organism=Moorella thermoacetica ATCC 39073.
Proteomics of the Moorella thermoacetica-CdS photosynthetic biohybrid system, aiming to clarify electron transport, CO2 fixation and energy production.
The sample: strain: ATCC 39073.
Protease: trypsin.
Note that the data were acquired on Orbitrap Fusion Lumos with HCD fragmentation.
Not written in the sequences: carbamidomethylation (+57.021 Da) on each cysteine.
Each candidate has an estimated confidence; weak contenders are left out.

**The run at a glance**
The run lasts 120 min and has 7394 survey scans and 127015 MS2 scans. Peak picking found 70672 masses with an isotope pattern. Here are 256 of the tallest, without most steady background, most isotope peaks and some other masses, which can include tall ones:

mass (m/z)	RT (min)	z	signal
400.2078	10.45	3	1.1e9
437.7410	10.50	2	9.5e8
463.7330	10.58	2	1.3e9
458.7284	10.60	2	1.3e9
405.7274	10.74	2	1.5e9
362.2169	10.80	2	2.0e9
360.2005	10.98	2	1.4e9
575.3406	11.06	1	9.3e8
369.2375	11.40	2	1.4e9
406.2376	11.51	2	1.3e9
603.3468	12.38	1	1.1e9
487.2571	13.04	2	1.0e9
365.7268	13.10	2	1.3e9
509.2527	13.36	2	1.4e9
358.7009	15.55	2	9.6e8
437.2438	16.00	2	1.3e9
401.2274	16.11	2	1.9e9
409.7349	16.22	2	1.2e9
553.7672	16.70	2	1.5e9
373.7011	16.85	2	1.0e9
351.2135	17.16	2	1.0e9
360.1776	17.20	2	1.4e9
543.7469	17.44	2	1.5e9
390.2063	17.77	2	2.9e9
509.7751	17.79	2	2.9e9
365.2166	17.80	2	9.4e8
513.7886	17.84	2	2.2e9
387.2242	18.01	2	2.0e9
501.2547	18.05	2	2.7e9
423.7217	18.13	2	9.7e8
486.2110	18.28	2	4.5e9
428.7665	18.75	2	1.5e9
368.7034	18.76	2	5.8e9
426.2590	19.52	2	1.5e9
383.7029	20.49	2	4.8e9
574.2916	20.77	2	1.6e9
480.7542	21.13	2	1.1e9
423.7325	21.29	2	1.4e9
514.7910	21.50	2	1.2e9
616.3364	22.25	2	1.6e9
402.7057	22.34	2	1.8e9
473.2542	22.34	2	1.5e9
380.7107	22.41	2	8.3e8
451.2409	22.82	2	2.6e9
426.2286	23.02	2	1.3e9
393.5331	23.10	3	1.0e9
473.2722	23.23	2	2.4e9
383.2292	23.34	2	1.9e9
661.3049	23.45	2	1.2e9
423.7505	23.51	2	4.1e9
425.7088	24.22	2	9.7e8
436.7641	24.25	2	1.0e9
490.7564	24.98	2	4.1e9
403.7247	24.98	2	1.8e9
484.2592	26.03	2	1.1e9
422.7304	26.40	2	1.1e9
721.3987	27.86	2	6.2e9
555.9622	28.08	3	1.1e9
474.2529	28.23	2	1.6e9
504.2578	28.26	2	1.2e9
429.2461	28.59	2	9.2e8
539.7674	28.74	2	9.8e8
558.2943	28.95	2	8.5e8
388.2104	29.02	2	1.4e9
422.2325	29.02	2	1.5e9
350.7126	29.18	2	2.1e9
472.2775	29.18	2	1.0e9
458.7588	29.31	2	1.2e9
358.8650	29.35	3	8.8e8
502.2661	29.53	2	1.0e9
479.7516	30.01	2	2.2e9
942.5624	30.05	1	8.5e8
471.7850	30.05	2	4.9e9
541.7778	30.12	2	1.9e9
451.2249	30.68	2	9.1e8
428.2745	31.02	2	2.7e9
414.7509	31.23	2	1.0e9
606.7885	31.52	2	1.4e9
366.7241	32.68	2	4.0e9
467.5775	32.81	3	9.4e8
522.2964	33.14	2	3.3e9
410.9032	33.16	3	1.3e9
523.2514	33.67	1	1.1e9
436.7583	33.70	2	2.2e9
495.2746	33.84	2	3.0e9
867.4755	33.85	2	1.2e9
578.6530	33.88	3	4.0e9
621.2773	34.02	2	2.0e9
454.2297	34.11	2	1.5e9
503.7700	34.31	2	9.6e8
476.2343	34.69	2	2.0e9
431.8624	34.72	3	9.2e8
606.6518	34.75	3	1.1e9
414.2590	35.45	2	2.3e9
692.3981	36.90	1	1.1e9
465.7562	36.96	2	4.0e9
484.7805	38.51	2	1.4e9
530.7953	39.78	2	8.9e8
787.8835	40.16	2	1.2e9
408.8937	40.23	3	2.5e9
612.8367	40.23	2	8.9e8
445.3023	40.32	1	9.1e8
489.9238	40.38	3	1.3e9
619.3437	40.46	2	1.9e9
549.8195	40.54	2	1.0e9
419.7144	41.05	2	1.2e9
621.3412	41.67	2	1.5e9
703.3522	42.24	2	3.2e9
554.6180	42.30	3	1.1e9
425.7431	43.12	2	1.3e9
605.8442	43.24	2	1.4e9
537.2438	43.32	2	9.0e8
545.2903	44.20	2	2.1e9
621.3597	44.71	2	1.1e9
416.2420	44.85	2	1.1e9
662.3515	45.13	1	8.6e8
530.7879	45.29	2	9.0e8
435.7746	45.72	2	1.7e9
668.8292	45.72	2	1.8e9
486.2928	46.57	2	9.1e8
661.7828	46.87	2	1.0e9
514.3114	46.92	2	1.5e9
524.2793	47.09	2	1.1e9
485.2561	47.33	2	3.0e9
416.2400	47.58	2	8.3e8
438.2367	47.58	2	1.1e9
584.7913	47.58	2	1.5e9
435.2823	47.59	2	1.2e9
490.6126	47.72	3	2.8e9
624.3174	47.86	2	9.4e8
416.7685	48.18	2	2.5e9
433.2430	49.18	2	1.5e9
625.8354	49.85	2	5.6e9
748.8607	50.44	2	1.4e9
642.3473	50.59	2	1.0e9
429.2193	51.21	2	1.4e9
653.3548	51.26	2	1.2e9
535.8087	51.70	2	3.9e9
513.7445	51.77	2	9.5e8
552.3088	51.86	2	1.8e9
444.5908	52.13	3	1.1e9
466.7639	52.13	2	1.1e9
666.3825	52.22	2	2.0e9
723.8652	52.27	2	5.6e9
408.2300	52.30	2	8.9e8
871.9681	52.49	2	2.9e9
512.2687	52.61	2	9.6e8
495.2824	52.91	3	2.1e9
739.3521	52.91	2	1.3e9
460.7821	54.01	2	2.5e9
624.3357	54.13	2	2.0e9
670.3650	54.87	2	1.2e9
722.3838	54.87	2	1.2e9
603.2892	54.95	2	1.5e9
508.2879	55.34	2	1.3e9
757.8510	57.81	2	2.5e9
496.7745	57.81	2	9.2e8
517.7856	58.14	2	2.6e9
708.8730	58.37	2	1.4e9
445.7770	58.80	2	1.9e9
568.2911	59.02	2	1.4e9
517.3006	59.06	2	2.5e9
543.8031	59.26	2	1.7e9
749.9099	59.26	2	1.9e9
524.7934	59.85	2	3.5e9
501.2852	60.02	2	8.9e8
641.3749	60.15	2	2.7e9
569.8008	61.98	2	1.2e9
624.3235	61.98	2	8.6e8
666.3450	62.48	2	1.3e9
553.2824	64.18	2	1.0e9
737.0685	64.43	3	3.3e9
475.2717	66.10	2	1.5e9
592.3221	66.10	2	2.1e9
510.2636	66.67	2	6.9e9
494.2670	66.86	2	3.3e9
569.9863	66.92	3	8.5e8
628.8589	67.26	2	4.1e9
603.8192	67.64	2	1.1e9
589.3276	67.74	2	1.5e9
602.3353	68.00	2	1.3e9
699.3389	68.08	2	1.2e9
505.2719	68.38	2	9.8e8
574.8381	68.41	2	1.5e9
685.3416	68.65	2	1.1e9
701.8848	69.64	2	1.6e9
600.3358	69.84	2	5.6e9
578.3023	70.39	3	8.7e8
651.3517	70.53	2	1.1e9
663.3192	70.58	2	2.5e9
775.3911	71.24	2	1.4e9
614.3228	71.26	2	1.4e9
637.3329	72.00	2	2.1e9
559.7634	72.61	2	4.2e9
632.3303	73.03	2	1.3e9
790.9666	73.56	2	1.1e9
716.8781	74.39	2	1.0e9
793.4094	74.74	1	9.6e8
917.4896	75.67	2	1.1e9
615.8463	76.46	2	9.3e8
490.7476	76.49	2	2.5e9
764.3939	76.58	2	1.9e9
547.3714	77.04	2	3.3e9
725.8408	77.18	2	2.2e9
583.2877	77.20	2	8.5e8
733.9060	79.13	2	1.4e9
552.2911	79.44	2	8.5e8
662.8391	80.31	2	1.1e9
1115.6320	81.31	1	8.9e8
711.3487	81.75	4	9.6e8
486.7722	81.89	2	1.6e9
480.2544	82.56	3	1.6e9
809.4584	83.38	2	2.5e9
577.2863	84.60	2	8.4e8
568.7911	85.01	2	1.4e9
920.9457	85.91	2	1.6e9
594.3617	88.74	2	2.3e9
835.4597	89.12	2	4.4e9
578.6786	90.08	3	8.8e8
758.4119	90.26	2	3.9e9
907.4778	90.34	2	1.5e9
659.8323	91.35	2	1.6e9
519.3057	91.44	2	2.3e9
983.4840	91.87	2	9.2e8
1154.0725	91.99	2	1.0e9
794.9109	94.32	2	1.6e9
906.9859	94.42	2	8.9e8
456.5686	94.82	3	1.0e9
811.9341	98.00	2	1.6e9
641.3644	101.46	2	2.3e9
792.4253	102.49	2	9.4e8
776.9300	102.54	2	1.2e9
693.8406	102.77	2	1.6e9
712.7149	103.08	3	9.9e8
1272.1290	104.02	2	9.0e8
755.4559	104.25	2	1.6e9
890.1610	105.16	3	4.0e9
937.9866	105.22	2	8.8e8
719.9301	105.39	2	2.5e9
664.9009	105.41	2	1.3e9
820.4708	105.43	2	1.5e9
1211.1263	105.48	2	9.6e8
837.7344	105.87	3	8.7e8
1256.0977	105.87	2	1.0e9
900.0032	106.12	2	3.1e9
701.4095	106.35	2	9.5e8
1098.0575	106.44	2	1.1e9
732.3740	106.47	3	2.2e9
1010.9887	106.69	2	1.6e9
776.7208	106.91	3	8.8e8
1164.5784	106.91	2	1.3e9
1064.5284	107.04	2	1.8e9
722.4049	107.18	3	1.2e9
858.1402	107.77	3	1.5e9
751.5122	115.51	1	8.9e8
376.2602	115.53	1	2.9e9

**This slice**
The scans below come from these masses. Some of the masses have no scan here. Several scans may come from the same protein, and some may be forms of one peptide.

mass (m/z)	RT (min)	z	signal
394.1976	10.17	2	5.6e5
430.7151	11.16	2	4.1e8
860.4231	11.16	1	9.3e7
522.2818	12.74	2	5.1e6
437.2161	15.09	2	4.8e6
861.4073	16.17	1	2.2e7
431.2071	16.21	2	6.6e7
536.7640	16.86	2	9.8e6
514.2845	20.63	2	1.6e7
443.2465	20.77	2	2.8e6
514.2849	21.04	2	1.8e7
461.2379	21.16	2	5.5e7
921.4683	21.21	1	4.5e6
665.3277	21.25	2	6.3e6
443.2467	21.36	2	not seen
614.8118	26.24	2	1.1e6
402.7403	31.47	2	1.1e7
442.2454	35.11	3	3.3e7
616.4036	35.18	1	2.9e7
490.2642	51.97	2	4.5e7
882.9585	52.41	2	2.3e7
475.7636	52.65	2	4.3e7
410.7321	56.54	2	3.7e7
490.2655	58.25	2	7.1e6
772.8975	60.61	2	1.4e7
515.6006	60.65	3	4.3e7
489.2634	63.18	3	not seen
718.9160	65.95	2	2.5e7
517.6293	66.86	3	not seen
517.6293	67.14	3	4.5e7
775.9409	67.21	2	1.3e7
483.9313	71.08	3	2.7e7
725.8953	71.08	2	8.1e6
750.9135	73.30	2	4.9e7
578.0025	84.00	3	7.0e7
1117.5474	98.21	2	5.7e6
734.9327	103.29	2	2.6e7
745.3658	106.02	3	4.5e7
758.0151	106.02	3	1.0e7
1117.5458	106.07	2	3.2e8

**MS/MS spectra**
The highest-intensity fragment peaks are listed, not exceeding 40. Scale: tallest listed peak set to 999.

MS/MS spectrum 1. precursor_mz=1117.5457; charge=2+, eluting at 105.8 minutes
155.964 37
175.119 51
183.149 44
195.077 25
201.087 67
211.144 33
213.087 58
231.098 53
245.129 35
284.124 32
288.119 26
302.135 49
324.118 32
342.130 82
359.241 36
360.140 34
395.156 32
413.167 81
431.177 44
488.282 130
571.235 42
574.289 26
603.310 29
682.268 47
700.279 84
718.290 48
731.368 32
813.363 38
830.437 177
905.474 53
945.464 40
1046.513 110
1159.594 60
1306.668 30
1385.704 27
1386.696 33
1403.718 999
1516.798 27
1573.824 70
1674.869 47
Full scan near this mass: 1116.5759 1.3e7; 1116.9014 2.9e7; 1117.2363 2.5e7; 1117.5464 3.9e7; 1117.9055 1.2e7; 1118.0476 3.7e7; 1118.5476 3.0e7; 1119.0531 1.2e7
Candidates, best first:
  ETEAETGIPFITDVQDELAR (0.99)
From: Glutamate synthase (NADPH) GltB2 subunit (Moth_1179, Q2RJ96)
Peak labels: y1+ at 175.119 | y3+ at 359.241 | y4+ at 488.282 | y5+ at 603.310 | y6+ at 731.368 | y7+ at 830.437 | y8+ at 945.464 | y9+ at 1046.513 | y10+ at 1159.594 | y11+ at 1306.668 | y12+ at 1403.718 | y13+ at 1516.798 | y14+ at 1573.824 | y15+ at 1674.869 | b2+ at 231.098 | b3+ at 360.140 | b4+ at 431.177 | b7+ at 718.290 | y12-H2O+ at 1385.704 | y12-NH3+ at 1386.696 | b2-H2O+ at 213.087 | b3-H2O+ at 342.130 | b4-H2O+ at 413.167 | b7-H2O+ at 700.279 | b8-H2O+ at 813.363 | internal-IP-CO at 183.149 | internal-EA at 201.087 | internal-IP at 211.144 | internal-PF at 245.129 | internal-TEA-H2O at 284.124 | internal-ETG at 288.119 | internal-TEA at 302.135 | internal-PFITD at 574.289

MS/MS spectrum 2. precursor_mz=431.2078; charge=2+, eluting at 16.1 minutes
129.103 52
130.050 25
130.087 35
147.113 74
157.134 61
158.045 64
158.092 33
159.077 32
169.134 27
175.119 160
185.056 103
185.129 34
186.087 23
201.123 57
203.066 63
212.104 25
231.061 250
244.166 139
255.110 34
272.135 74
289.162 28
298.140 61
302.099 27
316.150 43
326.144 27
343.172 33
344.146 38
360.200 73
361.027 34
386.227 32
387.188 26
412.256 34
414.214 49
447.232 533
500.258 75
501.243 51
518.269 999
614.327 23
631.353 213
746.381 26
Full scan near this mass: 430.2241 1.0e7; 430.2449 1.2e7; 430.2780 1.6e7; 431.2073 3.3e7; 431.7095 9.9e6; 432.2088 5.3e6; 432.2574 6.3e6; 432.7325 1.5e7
Candidates, best first:
  N(deam)DIASANR (0.99)
From: Glutamate synthase (NADPH) GltB2 subunit (Moth_1179, Q2RJ96)
Peak labels: y1+ at 175.119 | y2+ at 289.162 | y3+ at 360.200 | y4+ at 447.232 | y5+ at 518.269 | y6+ at 631.353 | y7+ at 746.381 | b2+ at 231.061 | b3+ at 344.146 | y1-NH3+ at 158.092 | y2-NH3+ at 272.135 | y3-NH3+ at 343.172 | y5-H2O+ at 500.258 | y5-NH3+ at 501.243 | y6-NH3+ at 614.327 | a2+ at 203.066 | a3+ at 316.150 | internal-IA-CO at 157.134 | internal-AS at 159.077 | internal-IA at 185.129 | internal-AN at 186.087 | internal-DIAS at 387.188

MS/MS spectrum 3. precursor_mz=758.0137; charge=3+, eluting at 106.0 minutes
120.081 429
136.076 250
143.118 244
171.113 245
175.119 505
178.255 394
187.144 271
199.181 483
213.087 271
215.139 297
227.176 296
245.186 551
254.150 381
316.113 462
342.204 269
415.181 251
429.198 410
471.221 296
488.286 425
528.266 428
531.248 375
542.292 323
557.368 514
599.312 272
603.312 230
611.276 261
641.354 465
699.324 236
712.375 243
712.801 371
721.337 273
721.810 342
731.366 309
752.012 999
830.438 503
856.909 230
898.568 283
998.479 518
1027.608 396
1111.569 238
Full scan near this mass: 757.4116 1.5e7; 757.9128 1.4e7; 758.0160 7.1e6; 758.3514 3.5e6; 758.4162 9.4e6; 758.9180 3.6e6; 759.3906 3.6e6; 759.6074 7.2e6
Candidates, best first:
  ETEAETGIPFITDVQDELAR plus a calcium ion in place of two protons (+37.947 Da), site not determined (0.40)
From: Glutamate synthase (NADPH) GltB2 subunit (Moth_1179, Q2RJ96), if the peptide is right
Peak labels: y1+ at 175.119 | y4+ at 488.286 | y5+ at 603.312 | y6+ at 731.366 | y7+ at 830.438 | y12++ at 721.337 | y15++ at 856.909 | b2-H2O+ at 213.087 | prec-H2O+++ at 752.012 | internal-DELA at 429.198 | F immonium at 120.081

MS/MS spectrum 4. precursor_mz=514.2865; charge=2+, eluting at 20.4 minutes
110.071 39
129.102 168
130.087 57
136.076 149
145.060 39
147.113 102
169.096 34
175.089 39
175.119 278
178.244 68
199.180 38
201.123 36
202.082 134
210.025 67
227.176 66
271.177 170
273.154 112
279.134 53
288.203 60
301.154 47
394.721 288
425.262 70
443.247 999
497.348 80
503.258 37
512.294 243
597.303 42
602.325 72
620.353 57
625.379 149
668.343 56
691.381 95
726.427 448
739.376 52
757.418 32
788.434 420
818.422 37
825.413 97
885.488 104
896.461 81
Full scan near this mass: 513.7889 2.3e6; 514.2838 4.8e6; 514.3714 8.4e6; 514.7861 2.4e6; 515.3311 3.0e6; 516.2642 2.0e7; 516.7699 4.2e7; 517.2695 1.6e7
Candidates, best first:
  AAPPATMVAAK (0.99)
From: AMP-dependent synthetase and ligase (Moth_0503, Q2RL56)
Peak labels: y1+ at 147.113 | y7+ at 691.381 | y8+ at 788.434 | y8++ at 394.721 | y9+ at 885.488 | y9++ at 443.247 | b8+ at 739.376 | y1-H2O+ at 129.102 | y1-NH3+ at 130.087 | y2-NH3+ at 201.123 | y3-H2O+ at 271.177 | internal-AP at 169.096 | internal-PPATMV at 597.303
Further peaks fit a co-eluting peptide: SGGVTISHLR, 2+, precursor 513.79. Ions: b2+ at 145.060 | y1+ at 175.119 | b3+ at 202.082 | y2+ at 288.203 | y3+ at 425.262 | y4+ at 512.294 | y5+ at 625.379 | y6+ at 726.427

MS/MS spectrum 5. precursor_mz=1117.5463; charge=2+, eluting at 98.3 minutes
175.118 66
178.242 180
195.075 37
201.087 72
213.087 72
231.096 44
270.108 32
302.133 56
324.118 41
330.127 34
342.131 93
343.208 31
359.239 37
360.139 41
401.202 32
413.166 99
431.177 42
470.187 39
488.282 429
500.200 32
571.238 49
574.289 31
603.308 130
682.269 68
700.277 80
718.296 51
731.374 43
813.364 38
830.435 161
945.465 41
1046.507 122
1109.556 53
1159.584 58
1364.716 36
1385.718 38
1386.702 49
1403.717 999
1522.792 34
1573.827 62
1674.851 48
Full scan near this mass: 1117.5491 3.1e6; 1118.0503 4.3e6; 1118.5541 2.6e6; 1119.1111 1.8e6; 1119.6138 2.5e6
Same precursor as scan 1, but 7 min earlier. Recurring here: scan 1's y6+, y7+, y8+, y9+, y10+, y12+, y14+ and y15+.
Candidates, best first:
  ETEAETGIPFITDVQDELAR (0.99)
From: Glutamate synthase (NADPH) GltB2 subunit (Moth_1179, Q2RJ96)
Peak labels: y1+ at 175.118 | y3+ at 359.239 | y4+ at 488.282 | y5+ at 603.308 | y6+ at 731.374 | y7+ at 830.435 | y8+ at 945.465 | y9+ at 1046.507 | y10+ at 1159.584 | y12+ at 1403.717 | y14+ at 1573.827 | y15+ at 1674.851 | b2+ at 231.096 | b3+ at 360.139 | b4+ at 431.177 | b7+ at 718.296 | y12-H2O+ at 1385.718 | y12-NH3+ at 1386.702 | b2-H2O+ at 213.087 | b3-H2O+ at 342.131 | b4-H2O+ at 413.166 | b7-H2O+ at 700.277 | b8-H2O+ at 813.364 | internal-EA at 201.087 | internal-TEA at 302.133 | internal-EAE at 330.127 | internal-ETGI at 401.202 | internal-PFITD at 574.289

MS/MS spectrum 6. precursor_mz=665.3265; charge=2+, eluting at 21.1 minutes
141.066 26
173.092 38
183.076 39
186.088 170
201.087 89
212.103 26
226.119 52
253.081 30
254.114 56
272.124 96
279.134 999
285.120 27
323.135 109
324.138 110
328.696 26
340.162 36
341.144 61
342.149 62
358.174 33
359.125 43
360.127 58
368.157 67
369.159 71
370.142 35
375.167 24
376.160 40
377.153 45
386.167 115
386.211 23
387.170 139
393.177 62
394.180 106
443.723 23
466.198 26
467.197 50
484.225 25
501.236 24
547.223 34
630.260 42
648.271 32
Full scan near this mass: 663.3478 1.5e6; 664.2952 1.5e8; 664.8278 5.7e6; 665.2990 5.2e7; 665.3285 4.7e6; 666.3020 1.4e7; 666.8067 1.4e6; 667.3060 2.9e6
Candidates, best first:
  LVDDDDREVPR via the M+1 peak (0.65)
From: AMP-dependent synthetase and ligase (Moth_0503, Q2RL56), if the peptide is right
Peak labels: y5++ at 328.696 | y6++ at 386.211 | y7++ at 443.723 | y8++ at 501.236

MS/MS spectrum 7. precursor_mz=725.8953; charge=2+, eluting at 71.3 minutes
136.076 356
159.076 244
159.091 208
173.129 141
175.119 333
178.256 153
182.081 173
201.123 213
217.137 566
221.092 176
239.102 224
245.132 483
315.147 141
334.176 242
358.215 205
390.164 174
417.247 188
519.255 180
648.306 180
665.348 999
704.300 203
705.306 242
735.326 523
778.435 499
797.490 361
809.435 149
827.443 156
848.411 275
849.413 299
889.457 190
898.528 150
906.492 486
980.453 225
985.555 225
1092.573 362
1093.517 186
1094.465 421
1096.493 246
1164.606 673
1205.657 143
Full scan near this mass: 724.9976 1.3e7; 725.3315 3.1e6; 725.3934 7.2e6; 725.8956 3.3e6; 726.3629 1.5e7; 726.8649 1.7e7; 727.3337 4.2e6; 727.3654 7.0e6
Candidates, best first:
  MLLWQLPQQHR via the M+1 peak (0.99)
From: AMP-dependent synthetase and ligase (Moth_0503, Q2RL56)
Peak labels: y1+ at 175.119 | y5+ at 665.348 | y6+ at 778.435 | y7+ at 906.492 | y8+ at 1092.573 | y9+ at 1205.657 | b2+ at 245.132 | b3+ at 358.215 | y7-NH3+ at 889.457 | a2+ at 217.137 | W immonium at 159.091

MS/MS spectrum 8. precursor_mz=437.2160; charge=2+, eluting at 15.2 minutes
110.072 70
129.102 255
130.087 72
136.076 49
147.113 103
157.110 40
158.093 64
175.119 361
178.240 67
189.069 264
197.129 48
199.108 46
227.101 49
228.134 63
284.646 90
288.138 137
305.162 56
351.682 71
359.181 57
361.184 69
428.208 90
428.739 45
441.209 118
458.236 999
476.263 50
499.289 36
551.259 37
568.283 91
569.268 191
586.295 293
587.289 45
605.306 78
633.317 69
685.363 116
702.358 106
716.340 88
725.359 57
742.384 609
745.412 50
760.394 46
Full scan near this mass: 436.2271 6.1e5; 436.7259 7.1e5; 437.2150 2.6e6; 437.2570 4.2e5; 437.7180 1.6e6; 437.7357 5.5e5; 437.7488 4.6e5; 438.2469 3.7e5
Candidates, best first:
  MGVQPGER (0.99)
From: AMP-dependent synthetase and ligase (Moth_0503, Q2RL56)
Peak labels: y1+ at 175.119 | y3+ at 361.184 | y4+ at 458.236 | y5+ at 586.295 | y6+ at 685.363 | y7+ at 742.384 | b2+ at 189.069 | b3+ at 288.138 | y1-H2O+ at 157.110 | y1-NH3+ at 158.093 | y4-NH3+ at 441.209 | y5-H2O+ at 568.283 | y5-NH3+ at 569.268 | y5-H2O++ at 284.646 | y7-NH3+ at 725.359 | prec-H2O++ at 428.208 | internal-VQ at 228.134

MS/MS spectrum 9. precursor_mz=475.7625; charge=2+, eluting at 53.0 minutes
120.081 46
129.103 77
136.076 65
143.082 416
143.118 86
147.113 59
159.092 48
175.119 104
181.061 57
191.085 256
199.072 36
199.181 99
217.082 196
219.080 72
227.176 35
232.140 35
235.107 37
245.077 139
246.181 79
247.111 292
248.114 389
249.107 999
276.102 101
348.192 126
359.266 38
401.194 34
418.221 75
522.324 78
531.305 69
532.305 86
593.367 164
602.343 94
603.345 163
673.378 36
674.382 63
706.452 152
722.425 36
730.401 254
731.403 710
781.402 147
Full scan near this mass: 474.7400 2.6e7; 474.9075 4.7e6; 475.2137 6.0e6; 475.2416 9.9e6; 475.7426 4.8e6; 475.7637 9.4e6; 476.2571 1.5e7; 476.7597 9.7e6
Candidates, best first:
  DEIAYIVK (0.99)
From: AMP-dependent synthetase and ligase (Moth_0503, Q2RL56)
Peak labels: y1+ at 147.113 | y2+ at 246.181 | y3+ at 359.266 | y5+ at 593.367 | y6+ at 706.452 | b2+ at 245.077 | y1-H2O+ at 129.103 | a2+ at 217.082 | Y immonium at 136.076
Further peaks fit a co-eluting peptide: SMGAAIWGR, 2+, precursor 474.74. Ions: y1+ at 175.119 | b2+ at 219.080 | y2+ at 232.140 | b3+ at 276.102 | y3+ at 418.221 | y4+ at 531.305 | y5+ at 602.343 | y6+ at 673.378 | y7+ at 730.401

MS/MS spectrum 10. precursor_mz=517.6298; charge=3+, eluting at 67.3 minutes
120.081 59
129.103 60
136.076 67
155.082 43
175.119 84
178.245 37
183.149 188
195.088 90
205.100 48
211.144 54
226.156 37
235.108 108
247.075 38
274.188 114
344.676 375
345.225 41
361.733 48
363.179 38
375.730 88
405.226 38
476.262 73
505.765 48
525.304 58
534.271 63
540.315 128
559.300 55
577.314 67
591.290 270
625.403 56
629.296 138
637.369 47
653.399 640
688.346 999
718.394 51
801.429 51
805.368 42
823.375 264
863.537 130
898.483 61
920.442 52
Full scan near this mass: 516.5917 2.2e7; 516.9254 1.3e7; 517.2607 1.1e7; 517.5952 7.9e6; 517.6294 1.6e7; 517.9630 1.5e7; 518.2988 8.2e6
Candidates, best first:
  KPGSIGIPLPGMEVR (0.99)
From: AMP-dependent synthetase and ligase (Moth_0503, Q2RL56)
Peak labels: y1+ at 175.119 | y2+ at 274.188 | y4+ at 534.271 | y5+ at 591.290 | y6+ at 688.346 | y6++ at 344.676 | y7+ at 801.429 | y8+ at 898.483 | b2+ at 226.156 | b6+ at 540.315 | b7+ at 653.399 | b8++ at 375.730 | b9+ at 863.537 | a7+ at 625.403 | internal-PG at 155.082 | internal-IP-CO at 183.149 | internal-IP at 211.144 | internal-PGSIGI at 525.304

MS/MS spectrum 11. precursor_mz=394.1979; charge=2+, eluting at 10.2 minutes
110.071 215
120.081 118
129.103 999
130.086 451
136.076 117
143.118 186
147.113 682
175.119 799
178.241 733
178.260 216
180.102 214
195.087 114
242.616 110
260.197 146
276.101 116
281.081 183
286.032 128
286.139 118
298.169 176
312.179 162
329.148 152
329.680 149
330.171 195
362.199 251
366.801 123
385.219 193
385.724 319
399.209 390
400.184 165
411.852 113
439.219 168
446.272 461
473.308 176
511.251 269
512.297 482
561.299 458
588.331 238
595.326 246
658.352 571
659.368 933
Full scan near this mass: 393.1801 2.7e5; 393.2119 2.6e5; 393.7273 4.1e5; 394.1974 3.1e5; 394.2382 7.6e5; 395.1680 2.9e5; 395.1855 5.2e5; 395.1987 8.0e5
Candidates, best first:
  GAM(ox)LSHR (0.99)
From: AMP-dependent synthetase and ligase (Moth_0503, Q2RL56)
Peak labels: y1+ at 175.119 | y2+ at 312.179 | y3+ at 399.209 | y4+ at 512.297 | y5++ at 330.171 | b3+ at 276.101 | y5-CH4SO++ at 298.169 | prec-CH4SO++ at 362.199 | H immonium at 110.071

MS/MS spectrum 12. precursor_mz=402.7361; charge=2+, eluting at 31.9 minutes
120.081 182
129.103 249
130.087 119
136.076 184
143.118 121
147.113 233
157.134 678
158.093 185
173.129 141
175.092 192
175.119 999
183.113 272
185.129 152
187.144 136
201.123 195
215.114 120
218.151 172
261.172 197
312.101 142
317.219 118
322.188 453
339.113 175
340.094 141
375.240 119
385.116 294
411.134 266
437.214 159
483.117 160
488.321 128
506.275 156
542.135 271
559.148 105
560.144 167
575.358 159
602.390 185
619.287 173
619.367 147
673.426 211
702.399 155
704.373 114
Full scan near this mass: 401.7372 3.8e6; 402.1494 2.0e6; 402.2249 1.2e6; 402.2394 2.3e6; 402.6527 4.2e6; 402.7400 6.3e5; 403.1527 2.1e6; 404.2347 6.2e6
Candidates, best first:
  MATALGLK (0.80)
From: AMP-dependent synthetase and ligase (Moth_0503, Q2RL56), if the peptide is right
Peak labels: y1+ at 147.113 | y3+ at 317.219 | y6+ at 602.390 | y7+ at 673.426 | y1-H2O+ at 129.103 | y1-NH3+ at 130.087 | a2+ at 175.092

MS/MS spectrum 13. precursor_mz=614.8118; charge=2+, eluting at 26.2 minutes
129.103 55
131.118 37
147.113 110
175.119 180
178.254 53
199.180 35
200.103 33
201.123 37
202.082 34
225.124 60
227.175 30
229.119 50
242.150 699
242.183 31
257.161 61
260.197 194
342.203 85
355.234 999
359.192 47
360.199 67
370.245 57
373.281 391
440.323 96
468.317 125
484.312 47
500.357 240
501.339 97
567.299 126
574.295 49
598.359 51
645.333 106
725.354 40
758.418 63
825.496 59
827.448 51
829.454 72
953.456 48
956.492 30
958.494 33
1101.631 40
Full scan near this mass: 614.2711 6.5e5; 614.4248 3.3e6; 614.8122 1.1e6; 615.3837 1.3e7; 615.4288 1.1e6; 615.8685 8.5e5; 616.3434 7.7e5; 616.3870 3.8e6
Candidates, best first:
  DAGCSTLVIHR (0.60)
From: AMP-dependent synthetase and ligase (Moth_0503, Q2RL56), if the peptide is right
Peak labels: y1+ at 175.119 | y7+ at 825.496

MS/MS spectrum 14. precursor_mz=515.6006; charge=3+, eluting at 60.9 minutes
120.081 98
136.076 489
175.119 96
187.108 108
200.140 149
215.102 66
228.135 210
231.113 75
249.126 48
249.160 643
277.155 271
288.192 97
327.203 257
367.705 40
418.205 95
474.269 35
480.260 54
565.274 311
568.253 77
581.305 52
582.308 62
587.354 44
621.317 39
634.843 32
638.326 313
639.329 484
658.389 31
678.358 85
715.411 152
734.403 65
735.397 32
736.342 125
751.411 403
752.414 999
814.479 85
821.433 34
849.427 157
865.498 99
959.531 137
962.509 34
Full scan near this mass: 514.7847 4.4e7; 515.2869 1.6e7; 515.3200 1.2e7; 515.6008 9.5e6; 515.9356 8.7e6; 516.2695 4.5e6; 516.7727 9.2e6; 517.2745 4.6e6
Candidates, best first:
  EFATHPALIFQDR (0.99)
From: AMP-dependent synthetase and ligase (Moth_0503, Q2RL56)
Peak labels: y1+ at 175.119 | y3+ at 418.205 | y4+ at 565.274 | y5+ at 678.358 | y8+ at 959.531 | y11++ at 634.843 | b5-H2O+ at 568.253 | b7-H2O+ at 736.342 | b8-H2O+ at 849.427 | b9-H2O+ at 962.509 | a2+ at 249.126 | F immonium at 120.081
Further peaks fit a co-eluting peptide: DVVGAIEIGR, 2+, precursor 514.79. Ions: b2+ at 215.102 | y4+ at 474.269 | y5+ at 587.354 | y6+ at 658.389 | y7+ at 715.411 | y8+ at 814.479

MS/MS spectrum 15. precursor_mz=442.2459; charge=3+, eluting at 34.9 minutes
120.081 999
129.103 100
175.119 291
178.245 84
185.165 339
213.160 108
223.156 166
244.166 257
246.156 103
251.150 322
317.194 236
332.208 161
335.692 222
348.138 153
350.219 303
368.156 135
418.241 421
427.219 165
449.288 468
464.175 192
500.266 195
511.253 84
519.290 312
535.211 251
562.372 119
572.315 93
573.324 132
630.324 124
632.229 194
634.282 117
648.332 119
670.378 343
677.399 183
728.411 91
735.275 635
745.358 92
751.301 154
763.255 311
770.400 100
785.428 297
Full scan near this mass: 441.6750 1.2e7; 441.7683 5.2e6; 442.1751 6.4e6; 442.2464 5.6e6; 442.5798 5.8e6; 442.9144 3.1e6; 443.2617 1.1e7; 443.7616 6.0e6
Candidates, best first:
  HLVVLDETTAAR (0.99)
From: AMP-dependent synthetase and ligase (Moth_0503, Q2RL56)
Peak labels: y1+ at 175.119 | y2+ at 246.156 | y3+ at 317.194 | y4+ at 418.241 | y5+ at 519.290 | y6+ at 648.332 | b2+ at 251.150 | b3+ at 350.219 | b4+ at 449.288 | b5+ at 562.372 | b6+ at 677.399 | y6-H2O+ at 630.324 | b3-H2O+ at 332.208 | a2+ at 223.156

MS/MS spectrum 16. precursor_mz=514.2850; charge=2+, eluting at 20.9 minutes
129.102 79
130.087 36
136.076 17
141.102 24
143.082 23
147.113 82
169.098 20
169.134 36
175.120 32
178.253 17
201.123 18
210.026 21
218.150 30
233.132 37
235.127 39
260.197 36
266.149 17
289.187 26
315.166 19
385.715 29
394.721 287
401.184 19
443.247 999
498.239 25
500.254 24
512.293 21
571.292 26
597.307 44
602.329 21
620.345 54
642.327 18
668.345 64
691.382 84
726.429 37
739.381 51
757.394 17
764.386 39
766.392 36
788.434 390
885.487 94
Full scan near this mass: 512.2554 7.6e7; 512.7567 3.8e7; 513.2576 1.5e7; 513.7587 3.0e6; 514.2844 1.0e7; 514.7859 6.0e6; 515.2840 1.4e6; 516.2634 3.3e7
Same precursor as scan 4 and at about the same time. The peaks in common include scan 4's b8+, y1+, y7+, y8+, y8++, y9+ and y9++.
Candidates, best first:
  AAPPATMVAAK (0.99)
From: AMP-dependent synthetase and ligase (Moth_0503, Q2RL56)
Peak labels: y1+ at 147.113 | y2+ at 218.150 | y3+ at 289.187 | y6+ at 620.345 | y7+ at 691.382 | y8+ at 788.434 | y8++ at 394.721 | y9+ at 885.487 | y9++ at 443.247 | b2+ at 143.082 | b8+ at 739.381 | y1-H2O+ at 129.102 | y1-NH3+ at 130.087 | y2-NH3+ at 201.123 | y6-H2O+ at 602.329 | y8-H2O++ at 385.715 | internal-AP-CO at 141.102 | internal-AP at 169.098 | internal-APP at 266.149 | internal-PATM at 401.184 | internal-PPATM at 498.239 | internal-PATMV at 500.254 | internal-PATMVA at 571.292 | internal-PPATMV at 597.307

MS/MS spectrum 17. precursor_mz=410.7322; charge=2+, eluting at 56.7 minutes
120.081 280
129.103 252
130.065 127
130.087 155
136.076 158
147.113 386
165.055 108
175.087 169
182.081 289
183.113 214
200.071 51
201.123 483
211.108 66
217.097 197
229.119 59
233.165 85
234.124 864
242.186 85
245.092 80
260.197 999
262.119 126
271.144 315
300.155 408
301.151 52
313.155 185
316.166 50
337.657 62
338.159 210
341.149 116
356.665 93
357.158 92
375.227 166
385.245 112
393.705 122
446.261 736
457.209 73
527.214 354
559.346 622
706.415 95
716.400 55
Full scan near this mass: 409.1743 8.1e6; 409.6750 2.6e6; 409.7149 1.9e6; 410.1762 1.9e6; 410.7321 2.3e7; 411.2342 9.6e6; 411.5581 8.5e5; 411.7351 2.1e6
Candidates, best first:
  NFLADIK (0.99)
From: AMP-dependent synthetase and ligase (Moth_0503, Q2RL56)
Peak labels: y1+ at 147.113 | y2+ at 260.197 | y3+ at 375.227 | y4+ at 446.261 | y5+ at 559.346 | y6+ at 706.415 | b2+ at 262.119 | y1-H2O+ at 129.103 | y1-NH3+ at 130.087 | y2-H2O+ at 242.186 | b2-NH3+ at 245.092 | a2+ at 234.124 | internal-DI-CO at 201.123 | internal-DI at 229.119 | internal-LAD at 300.155 | F immonium at 120.081

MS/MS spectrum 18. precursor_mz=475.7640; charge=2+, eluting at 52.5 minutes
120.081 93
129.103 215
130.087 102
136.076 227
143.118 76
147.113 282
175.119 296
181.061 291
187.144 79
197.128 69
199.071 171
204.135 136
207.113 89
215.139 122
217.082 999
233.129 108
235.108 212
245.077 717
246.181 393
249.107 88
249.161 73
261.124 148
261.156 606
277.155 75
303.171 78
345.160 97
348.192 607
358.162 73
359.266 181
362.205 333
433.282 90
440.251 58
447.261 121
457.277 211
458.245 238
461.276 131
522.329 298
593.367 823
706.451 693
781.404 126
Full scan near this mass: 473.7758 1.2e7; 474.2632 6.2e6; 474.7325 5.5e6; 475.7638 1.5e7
The same precursor as scan 9 and at about the same time. The peaks in common include scan 9's b2+, y1+, y2+, y3+, y5+ and y6+.
Candidates, best first:
  DEIAYIVK (0.99)
From: AMP-dependent synthetase and ligase (Moth_0503, Q2RL56)
Peak labels: y1+ at 147.113 | y2+ at 246.181 | y3+ at 359.266 | y4+ at 522.329 | y5+ at 593.367 | y6+ at 706.451 | b2+ at 245.077 | b3+ at 358.162 | y1-H2O+ at 129.103 | y1-NH3+ at 130.087 | a2+ at 217.082 | internal-AY-CO at 207.113 | internal-AY at 235.108 | internal-YI-CO at 249.161 | internal-YI at 277.155 | internal-IAY at 348.192 | internal-AYIV at 447.261 | internal-IAYI at 461.276 | Y immonium at 136.076

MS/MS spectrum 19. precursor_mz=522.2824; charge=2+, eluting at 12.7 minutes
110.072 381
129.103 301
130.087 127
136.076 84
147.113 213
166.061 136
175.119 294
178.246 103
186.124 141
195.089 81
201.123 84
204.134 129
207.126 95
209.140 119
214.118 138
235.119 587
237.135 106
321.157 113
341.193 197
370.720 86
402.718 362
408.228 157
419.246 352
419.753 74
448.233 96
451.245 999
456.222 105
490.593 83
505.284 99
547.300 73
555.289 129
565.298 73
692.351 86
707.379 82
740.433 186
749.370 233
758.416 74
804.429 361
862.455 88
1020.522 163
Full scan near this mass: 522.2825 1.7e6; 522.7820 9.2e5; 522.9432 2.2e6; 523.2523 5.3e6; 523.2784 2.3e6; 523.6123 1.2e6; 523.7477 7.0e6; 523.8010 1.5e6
Against scan 4, this peptide measures about 15.99 Da heavier. Shared peaks include that scan's y1+. Shifted by that mass, divided by the ion's charge: that scan's y7+ to 707.379, y8+ to 804.429, y8++ to 402.718, y9++ to 451.245.
Candidates, best first:
  AAPPATM(ox)VAAK (0.99)
From: AMP-dependent synthetase and ligase (Moth_0503, Q2RL56)
Peak labels: y1+ at 147.113 | y7+ at 707.379 | y8+ at 804.429 | y8++ at 402.718 | y9++ at 451.245 | b5+ at 408.228 | y1-H2O+ at 129.103 | y1-NH3+ at 130.087 | y2-NH3+ at 201.123 | y8-CH4SO+ at 740.433 | y8-CH4SO++ at 370.720 | y9-CH4SO++ at 419.246

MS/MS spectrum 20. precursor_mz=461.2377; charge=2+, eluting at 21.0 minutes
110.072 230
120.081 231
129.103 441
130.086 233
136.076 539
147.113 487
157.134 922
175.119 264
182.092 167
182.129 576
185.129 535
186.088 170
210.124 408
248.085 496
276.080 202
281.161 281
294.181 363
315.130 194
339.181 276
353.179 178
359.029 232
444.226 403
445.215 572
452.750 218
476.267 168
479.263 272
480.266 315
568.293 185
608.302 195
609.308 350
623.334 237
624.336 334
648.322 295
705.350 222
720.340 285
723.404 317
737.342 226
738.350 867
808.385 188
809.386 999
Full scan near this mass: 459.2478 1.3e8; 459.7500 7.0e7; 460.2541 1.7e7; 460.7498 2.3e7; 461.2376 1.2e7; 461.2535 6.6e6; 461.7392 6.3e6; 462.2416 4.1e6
Candidates, best first:
  LAEEGQFK (0.99)
From: AMP-dependent synthetase and ligase (Moth_0503, Q2RL56)
Peak labels: y1+ at 147.113 | y2+ at 294.181 | y4+ at 479.263 | y5+ at 608.302 | y6+ at 737.342 | y7+ at 808.385 | b2+ at 185.129 | y1-H2O+ at 129.103 | y1-NH3+ at 130.086 | a2+ at 157.134 | internal-EGQ at 315.130 | F immonium at 120.081

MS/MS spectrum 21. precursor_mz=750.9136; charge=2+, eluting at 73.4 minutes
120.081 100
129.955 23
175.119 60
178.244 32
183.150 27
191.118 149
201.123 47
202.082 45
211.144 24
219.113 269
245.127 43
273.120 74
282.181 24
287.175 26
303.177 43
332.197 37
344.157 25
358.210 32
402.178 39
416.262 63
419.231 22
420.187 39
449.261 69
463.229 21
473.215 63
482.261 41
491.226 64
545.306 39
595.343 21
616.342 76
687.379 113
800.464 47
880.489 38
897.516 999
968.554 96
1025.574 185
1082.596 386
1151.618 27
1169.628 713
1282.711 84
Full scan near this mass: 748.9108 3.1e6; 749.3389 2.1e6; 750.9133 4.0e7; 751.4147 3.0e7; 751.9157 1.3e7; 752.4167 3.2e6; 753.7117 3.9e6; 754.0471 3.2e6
Candidates, best first:
  FAISGGAPLAAEIQR (0.99)
From: AMP-dependent synthetase and ligase (Moth_0503, Q2RL56)
Peak labels: y1+ at 175.119 | y2+ at 303.177 | y3+ at 416.262 | y4+ at 545.306 | y5+ at 616.342 | y6+ at 687.379 | y7+ at 800.464 | y8+ at 897.516 | y8++ at 449.261 | y9+ at 968.554 | y10+ at 1025.574 | y11+ at 1082.596 | y12+ at 1169.628 | y13+ at 1282.711 | b2+ at 219.113 | b3+ at 332.197 | b4+ at 419.231 | y8-NH3+ at 880.489 | y12-H2O+ at 1151.618 | a2+ at 191.118 | internal-PL-CO at 183.150 | internal-IS at 201.123 | internal-SGG at 202.082 | internal-PL at 211.144 | internal-SGGA at 273.120 | internal-APL at 282.181 | internal-PLAAE at 482.261 | internal-PLAAEI at 595.343 | F immonium at 120.081

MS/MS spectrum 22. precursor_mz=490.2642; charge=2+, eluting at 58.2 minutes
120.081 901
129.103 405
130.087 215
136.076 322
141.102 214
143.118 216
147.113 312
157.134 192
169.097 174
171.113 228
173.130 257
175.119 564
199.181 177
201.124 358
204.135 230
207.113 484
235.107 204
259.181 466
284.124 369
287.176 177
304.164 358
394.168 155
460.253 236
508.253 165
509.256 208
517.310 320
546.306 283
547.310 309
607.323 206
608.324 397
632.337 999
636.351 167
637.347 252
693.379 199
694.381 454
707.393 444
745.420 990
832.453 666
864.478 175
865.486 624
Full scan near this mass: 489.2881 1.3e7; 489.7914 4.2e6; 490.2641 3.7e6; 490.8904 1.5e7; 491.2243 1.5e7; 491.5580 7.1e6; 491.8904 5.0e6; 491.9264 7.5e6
Candidates, best first:
  FSLDQITR (0.99)
From: Glutamate synthase (NADPH) GltB2 subunit (Moth_1179, Q2RJ96)
Peak labels: y1+ at 175.119 | y4+ at 517.310 | y5+ at 632.337 | y6+ at 745.420 | y7+ at 832.453 | b2+ at 235.107 | a2+ at 207.113 | F immonium at 120.081

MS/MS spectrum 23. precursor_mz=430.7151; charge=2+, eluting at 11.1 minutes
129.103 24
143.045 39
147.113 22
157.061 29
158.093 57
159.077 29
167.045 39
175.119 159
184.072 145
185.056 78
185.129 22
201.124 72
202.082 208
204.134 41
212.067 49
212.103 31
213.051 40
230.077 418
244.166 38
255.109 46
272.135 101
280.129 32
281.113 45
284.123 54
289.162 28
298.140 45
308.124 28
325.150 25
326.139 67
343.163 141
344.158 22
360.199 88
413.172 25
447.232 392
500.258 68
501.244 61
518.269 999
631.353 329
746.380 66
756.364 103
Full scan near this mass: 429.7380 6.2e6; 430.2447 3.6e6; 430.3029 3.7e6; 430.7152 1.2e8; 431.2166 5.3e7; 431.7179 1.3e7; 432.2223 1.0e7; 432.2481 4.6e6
Relative to scan 2, the neutral mass is about 0.99 Da lighter. The peaks in common include scan 2's y1+, y2+, y3+, y4+, y5+, y6+ and y7+. Moved by the same mass: that scan's b2+ to 230.077, b3+ to 343.163.
Candidates, best first:
  NDIASANR (0.99)
From: Glutamate synthase (NADPH) GltB2 subunit (Moth_1179, Q2RJ96)
Peak labels: y1+ at 175.119 | y2+ at 289.162 | y3+ at 360.199 | y4+ at 447.232 | y5+ at 518.269 | y6+ at 631.353 | y7+ at 746.380 | b2+ at 230.077 | b3+ at 343.163 | y1-NH3+ at 158.093 | y2-NH3+ at 272.135 | y5-H2O+ at 500.258 | y5-NH3+ at 501.244 | b2-H2O+ at 212.067 | b2-NH3+ at 213.051 | b3-H2O+ at 325.150 | b3-NH3+ at 326.139 | a2+ at 202.082 | internal-AS at 159.077 | internal-IA at 185.129 | internal-ASAN at 344.158

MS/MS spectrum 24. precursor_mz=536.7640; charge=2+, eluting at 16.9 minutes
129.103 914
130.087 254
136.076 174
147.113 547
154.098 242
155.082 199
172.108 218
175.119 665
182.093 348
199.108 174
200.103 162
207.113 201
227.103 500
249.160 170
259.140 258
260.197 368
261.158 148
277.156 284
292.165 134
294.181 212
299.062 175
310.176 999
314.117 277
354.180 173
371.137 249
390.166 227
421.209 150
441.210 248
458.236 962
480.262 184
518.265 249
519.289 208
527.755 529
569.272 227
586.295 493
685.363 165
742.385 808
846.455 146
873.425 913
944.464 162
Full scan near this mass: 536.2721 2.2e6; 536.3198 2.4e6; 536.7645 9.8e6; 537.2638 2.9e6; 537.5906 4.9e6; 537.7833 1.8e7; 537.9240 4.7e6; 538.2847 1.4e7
Compared with scan 8, the neutral mass is about 199.10 Da heavier. Shared peaks include scan 8's y1+, y4+, y5+, y6+ and y7+.
Candidates, best first:
  QAMGVQPGER (0.99)
From: AMP-dependent synthetase and ligase (Moth_0503, Q2RL56)
Peak labels: y1+ at 175.119 | y4+ at 458.236 | y5+ at 586.295 | y6+ at 685.363 | y7+ at 742.385 | y8+ at 873.425 | y9+ at 944.464 | b2+ at 200.103 | y4-NH3+ at 441.210 | y5-NH3+ at 569.272 | b2-H2O+ at 182.093 | b3-NH3+ at 314.117 | b4-NH3+ at 371.137 | a2+ at 172.108 | prec-H2O++ at 527.755 | internal-PG at 155.082

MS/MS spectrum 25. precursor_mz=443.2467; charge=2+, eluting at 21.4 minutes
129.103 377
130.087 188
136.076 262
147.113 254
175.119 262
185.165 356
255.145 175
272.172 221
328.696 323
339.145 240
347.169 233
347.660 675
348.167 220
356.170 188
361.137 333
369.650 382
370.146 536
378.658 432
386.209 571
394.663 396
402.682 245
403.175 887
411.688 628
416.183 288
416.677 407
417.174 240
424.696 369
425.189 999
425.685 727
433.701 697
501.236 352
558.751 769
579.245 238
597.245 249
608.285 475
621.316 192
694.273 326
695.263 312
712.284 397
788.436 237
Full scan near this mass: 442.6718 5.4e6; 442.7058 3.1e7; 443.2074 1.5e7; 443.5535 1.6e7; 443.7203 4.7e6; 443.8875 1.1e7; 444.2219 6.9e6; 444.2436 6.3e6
Candidates, best first:
  PPATMVAAK (0.50)
From: AMP-dependent synthetase and ligase (Moth_0503, Q2RL56), if the peptide is right
Peak labels: y1+ at 147.113 | y8+ at 788.436 | y1-H2O+ at 129.103 | y1-NH3+ at 130.087 | y8-NH3++ at 386.209

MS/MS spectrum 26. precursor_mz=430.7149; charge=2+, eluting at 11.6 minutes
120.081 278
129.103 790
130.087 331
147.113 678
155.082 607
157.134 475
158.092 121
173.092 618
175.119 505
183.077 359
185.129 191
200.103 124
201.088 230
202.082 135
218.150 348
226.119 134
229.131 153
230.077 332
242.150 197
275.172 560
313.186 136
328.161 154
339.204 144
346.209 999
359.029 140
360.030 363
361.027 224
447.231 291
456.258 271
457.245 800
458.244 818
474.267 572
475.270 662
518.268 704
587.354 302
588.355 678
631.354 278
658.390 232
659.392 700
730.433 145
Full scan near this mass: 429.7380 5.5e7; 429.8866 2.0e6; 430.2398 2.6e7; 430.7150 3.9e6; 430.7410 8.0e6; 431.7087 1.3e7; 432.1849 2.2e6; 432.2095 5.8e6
The same precursor as scan 23. Shared peaks include that scan's b2+, y1+, y4+, y5+ and y6+.
Candidates, best first:
  NDIASANR (0.90)
From: Glutamate synthase (NADPH) GltB2 subunit (Moth_1179, Q2RJ96)
Peak labels: y1+ at 175.119 | y4+ at 447.231 | y5+ at 518.268 | y6+ at 631.354 | b2+ at 230.077 | y1-NH3+ at 158.092 | a2+ at 202.082
Further peaks fit a co-eluting peptide: QAALQAGAK, 2+, precursor 429.25. Ions: y1+ at 147.113 | b2+ at 200.103 | y2+ at 218.150 | y3+ at 275.172 | y4+ at 346.209 | y5+ at 474.267 | y6+ at 587.354 | y7+ at 658.390

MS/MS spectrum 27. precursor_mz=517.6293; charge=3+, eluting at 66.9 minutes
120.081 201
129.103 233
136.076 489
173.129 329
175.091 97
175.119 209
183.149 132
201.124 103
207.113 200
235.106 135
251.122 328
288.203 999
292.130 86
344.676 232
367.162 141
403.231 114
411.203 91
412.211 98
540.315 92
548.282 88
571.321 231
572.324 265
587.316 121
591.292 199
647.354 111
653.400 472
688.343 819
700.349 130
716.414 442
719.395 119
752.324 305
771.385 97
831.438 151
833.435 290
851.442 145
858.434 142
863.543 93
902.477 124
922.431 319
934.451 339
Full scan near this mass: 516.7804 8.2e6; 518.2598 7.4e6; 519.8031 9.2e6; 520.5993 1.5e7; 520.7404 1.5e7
Same precursor as scan 10 and at about the same time. Shared peaks include that scan's b6+, b7+, b9+, y1+, y5+, y6+ and y6++.
Candidates, best first:
  KPGSIGIPLPGMEVR (0.90)
From: AMP-dependent synthetase and ligase (Moth_0503, Q2RL56)
Peak labels: y1+ at 175.119 | y3+ at 403.231 | y5+ at 591.292 | y6+ at 688.343 | y6++ at 344.676 | b6+ at 540.315 | b7+ at 653.400 | b9+ at 863.543

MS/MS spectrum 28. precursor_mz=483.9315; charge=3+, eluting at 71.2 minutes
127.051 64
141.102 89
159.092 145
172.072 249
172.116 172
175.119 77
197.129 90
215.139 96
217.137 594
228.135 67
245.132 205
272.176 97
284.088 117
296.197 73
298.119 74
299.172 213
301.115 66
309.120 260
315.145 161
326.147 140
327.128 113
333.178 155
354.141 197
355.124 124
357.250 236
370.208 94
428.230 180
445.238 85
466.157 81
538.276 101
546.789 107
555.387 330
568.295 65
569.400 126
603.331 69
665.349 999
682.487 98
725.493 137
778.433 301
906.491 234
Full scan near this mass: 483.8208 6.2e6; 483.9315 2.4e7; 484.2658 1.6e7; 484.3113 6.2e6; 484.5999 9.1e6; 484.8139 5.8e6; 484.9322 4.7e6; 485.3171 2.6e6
Candidates, best first:
  MLLWQLPQQHR (0.99)
From: AMP-dependent synthetase and ligase (Moth_0503, Q2RL56)
Peak labels: y1+ at 175.119 | y4+ at 568.295 | y5+ at 665.349 | y5++ at 333.178 | y6+ at 778.433 | y7+ at 906.491 | y8++ at 546.789 | y9++ at 603.331 | b2+ at 245.132 | y7-NH3++ at 445.238 | y8-NH3++ at 538.276 | a2+ at 217.137 | internal-WQ at 315.145 | internal-LWQ at 428.230 | W immonium at 159.092

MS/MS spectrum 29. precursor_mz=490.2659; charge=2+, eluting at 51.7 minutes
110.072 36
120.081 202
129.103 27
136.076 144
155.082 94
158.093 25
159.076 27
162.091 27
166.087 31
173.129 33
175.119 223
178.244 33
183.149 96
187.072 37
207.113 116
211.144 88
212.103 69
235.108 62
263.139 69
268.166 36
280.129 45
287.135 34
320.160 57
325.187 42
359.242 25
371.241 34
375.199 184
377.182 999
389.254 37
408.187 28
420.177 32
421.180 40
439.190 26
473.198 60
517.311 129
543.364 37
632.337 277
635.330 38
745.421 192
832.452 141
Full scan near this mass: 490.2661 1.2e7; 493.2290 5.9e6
Same precursor as scan 22, but 7 min earlier. Recurring here: that scan's b2+, y1+, y4+, y5+, y6+ and y7+.
Candidates, best first:
  FSLDQITR (0.99)
From: Glutamate synthase (NADPH) GltB2 subunit (Moth_1179, Q2RJ96)
Peak labels: y1+ at 175.119 | y3+ at 389.254 | y4+ at 517.311 | y5+ at 632.337 | y6+ at 745.421 | y7+ at 832.452 | b2+ at 235.108 | y1-NH3+ at 158.093 | y3-H2O+ at 371.241 | a2+ at 207.113 | F immonium at 120.081

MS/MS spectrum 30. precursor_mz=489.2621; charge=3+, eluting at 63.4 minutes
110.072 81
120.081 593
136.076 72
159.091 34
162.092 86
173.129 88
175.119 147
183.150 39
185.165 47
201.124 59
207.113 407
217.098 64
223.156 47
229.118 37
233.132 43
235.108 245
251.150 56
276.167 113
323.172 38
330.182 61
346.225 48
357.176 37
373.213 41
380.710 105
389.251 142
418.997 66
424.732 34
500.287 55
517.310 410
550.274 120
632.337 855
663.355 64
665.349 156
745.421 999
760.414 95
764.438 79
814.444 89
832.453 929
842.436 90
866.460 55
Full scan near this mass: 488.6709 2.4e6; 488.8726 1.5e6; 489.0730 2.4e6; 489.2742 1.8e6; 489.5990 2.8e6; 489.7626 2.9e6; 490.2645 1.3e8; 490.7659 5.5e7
Candidates, best first:
  M(ox)LLWQLPQQHR (0.50)
From: AMP-dependent synthetase and ligase (Moth_0503, Q2RL56), if the peptide is right
Peak labels: y1+ at 175.119 | y5+ at 665.349 | a2+ at 233.132 | H immonium at 110.072 | W immonium at 159.091

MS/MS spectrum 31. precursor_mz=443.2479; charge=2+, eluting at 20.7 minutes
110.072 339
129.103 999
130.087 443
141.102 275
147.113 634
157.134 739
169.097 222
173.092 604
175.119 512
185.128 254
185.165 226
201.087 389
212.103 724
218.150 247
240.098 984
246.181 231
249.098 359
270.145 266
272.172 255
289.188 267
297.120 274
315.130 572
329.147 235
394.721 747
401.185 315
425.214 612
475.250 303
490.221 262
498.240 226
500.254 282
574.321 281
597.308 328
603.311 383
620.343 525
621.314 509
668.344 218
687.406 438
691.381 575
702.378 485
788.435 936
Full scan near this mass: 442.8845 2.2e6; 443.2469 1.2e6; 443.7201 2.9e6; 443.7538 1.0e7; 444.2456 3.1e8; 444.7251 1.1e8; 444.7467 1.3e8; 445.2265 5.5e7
Relative to scan 16, this peptide measures about 142.07 Da lighter. Recurring here: scan 16's y1+, y2+, y3+, y6+, y7+, y8+ and y8++. Shifted by that mass: that scan's b8+ to 597.308 (b6+ here).
Candidates, best first:
  PPATMVAAK (0.99)
From: AMP-dependent synthetase and ligase (Moth_0503, Q2RL56)
Peak labels: y1+ at 147.113 | y2+ at 218.150 | y3+ at 289.188 | y6+ at 620.343 | y7+ at 691.381 | y8+ at 788.435 | y8++ at 394.721 | b5+ at 498.240 | b6+ at 597.308 | b7+ at 668.344 | y1-H2O+ at 129.103 | y1-NH3+ at 130.087 | internal-PAT at 270.145 | internal-PATM at 401.185 | internal-PATMV at 500.254

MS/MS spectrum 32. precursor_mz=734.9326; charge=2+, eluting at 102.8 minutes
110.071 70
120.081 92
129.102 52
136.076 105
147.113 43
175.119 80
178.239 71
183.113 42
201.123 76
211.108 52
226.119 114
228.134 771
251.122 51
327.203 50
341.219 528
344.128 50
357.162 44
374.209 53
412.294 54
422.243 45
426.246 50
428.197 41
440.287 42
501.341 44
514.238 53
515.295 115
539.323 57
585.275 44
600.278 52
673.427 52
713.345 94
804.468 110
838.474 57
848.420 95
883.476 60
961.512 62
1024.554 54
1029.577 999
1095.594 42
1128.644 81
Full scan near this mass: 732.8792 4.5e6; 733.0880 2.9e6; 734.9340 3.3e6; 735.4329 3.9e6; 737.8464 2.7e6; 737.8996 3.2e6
Candidates, best first:
  LNLVPQMATALGLK (0.99)
From: AMP-dependent synthetase and ligase (Moth_0503, Q2RL56)
Peak labels: y1+ at 147.113 | y5+ at 501.341 | y7+ at 673.427 | y8+ at 804.468 | y10+ at 1029.577 | y10++ at 515.295 | y11+ at 1128.644 | b2+ at 228.134 | b3+ at 341.219 | b4+ at 440.287 | y1-H2O+ at 129.102 | y4-H2O+ at 412.294 | b2-NH3+ at 211.108 | internal-PQ at 226.119 | internal-NLV at 327.203 | internal-PQM at 357.162 | internal-PQMA at 428.197 | internal-PQMATA at 600.278

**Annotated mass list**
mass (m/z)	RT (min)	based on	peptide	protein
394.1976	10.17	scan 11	GAM(ox)LSHR	AMP-dependent synthetase and ligase (Q2RL56)
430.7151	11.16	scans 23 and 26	NDIASANR	Glutamate synthase (NADPH) GltB2 subunit (Q2RJ96)
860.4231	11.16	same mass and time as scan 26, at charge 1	NDIASANR	Glutamate synthase (NADPH) GltB2 subunit (Q2RJ96)
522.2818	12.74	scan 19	AAPPATM(ox)VAAK	AMP-dependent synthetase and ligase (Q2RL56)
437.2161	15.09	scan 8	MGVQPGER	AMP-dependent synthetase and ligase (Q2RL56)
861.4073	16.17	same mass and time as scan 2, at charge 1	N(deam)DIASANR	Glutamate synthase (NADPH) GltB2 subunit (Q2RJ96)
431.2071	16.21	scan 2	N(deam)DIASANR	Glutamate synthase (NADPH) GltB2 subunit (Q2RJ96)
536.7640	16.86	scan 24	QAMGVQPGER	AMP-dependent synthetase and ligase (Q2RL56)
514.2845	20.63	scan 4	AAPPATMVAAK	AMP-dependent synthetase and ligase (Q2RL56)
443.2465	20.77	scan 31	PPATMVAAK	AMP-dependent synthetase and ligase (Q2RL56)
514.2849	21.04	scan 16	AAPPATMVAAK	AMP-dependent synthetase and ligase (Q2RL56)
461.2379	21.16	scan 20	LAEEGQFK	AMP-dependent synthetase and ligase (Q2RL56)
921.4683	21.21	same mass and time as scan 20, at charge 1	LAEEGQFK	AMP-dependent synthetase and ligase (Q2RL56)
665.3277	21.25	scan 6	LVDDDDREVPR via the M+1 peak (uncertain)	AMP-dependent synthetase and ligase (Q2RL56), if the peptide is right
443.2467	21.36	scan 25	PPATMVAAK (only a guess)	AMP-dependent synthetase and ligase (Q2RL56), if the peptide is right
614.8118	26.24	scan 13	DAGCSTLVIHR (uncertain)	AMP-dependent synthetase and ligase (Q2RL56), if the peptide is right
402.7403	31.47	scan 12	MATALGLK (uncertain)	AMP-dependent synthetase and ligase (Q2RL56), if the peptide is right
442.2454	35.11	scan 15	HLVVLDETTAAR	AMP-dependent synthetase and ligase (Q2RL56)
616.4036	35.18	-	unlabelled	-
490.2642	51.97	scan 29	FSLDQITR	Glutamate synthase (NADPH) GltB2 subunit (Q2RJ96)
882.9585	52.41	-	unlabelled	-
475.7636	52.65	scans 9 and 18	DEIAYIVK	AMP-dependent synthetase and ligase (Q2RL56)
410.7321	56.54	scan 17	NFLADIK	AMP-dependent synthetase and ligase (Q2RL56)
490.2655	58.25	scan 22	FSLDQITR	Glutamate synthase (NADPH) GltB2 subunit (Q2RJ96)
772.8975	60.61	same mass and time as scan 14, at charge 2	EFATHPALIFQDR	AMP-dependent synthetase and ligase (Q2RL56)
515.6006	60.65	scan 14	EFATHPALIFQDR	AMP-dependent synthetase and ligase (Q2RL56)
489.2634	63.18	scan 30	M(ox)LLWQLPQQHR (uncertain)	AMP-dependent synthetase and ligase (Q2RL56), if the peptide is right
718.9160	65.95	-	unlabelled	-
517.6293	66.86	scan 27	KPGSIGIPLPGMEVR	AMP-dependent synthetase and ligase (Q2RL56)
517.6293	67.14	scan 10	KPGSIGIPLPGMEVR	AMP-dependent synthetase and ligase (Q2RL56)
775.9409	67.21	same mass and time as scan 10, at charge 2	KPGSIGIPLPGMEVR	AMP-dependent synthetase and ligase (Q2RL56)
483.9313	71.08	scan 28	MLLWQLPQQHR	AMP-dependent synthetase and ligase (Q2RL56)
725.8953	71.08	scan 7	MLLWQLPQQHR via the M+1 peak	AMP-dependent synthetase and ligase (Q2RL56)
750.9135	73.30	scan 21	FAISGGAPLAAEIQR	AMP-dependent synthetase and ligase (Q2RL56)
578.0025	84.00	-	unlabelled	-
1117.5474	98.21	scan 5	ETEAETGIPFITDVQDELAR	Glutamate synthase (NADPH) GltB2 subunit (Q2RJ96)
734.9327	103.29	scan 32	LNLVPQMATALGLK	AMP-dependent synthetase and ligase (Q2RL56)
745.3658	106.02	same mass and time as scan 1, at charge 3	ETEAETGIPFITDVQDELAR	Glutamate synthase (NADPH) GltB2 subunit (Q2RJ96)
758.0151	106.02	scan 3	ETEAETGIPFITDVQDELAR and a calcium ion in place of two protons (+37.947 Da), position not fixed by the fragments (only a guess)	Glutamate synthase (NADPH) GltB2 subunit (Q2RJ96), if the peptide is right
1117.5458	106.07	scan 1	ETEAETGIPFITDVQDELAR	Glutamate synthase (NADPH) GltB2 subunit (Q2RJ96)

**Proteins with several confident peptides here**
- Scans 1, 2, 5, 22, 23, 26 and 29: 3 peptides of Glutamate synthase (NADPH) GltB2 subunit (Moth_1179, Q2RJ96). These scans cover residues 506-541 of its 546 residues. Scan 3 may belong here too.
- Scans 4, 7, 8, 9, 10, 11, 14, 15, 16, 17, 18, 19, 20, 21, 24, 27, 28, 31 and 32: 14 peptides of AMP-dependent synthetase and ligase (Moth_0503, Q2RL56). These scans cover residues 1-24, 43-52, 87-94, 111-136, 139-149, 168-181, 257-264, 268-282 and 315-329 of its 492 residues. Scans 6, 12, 13, 25 and 30 may belong here too.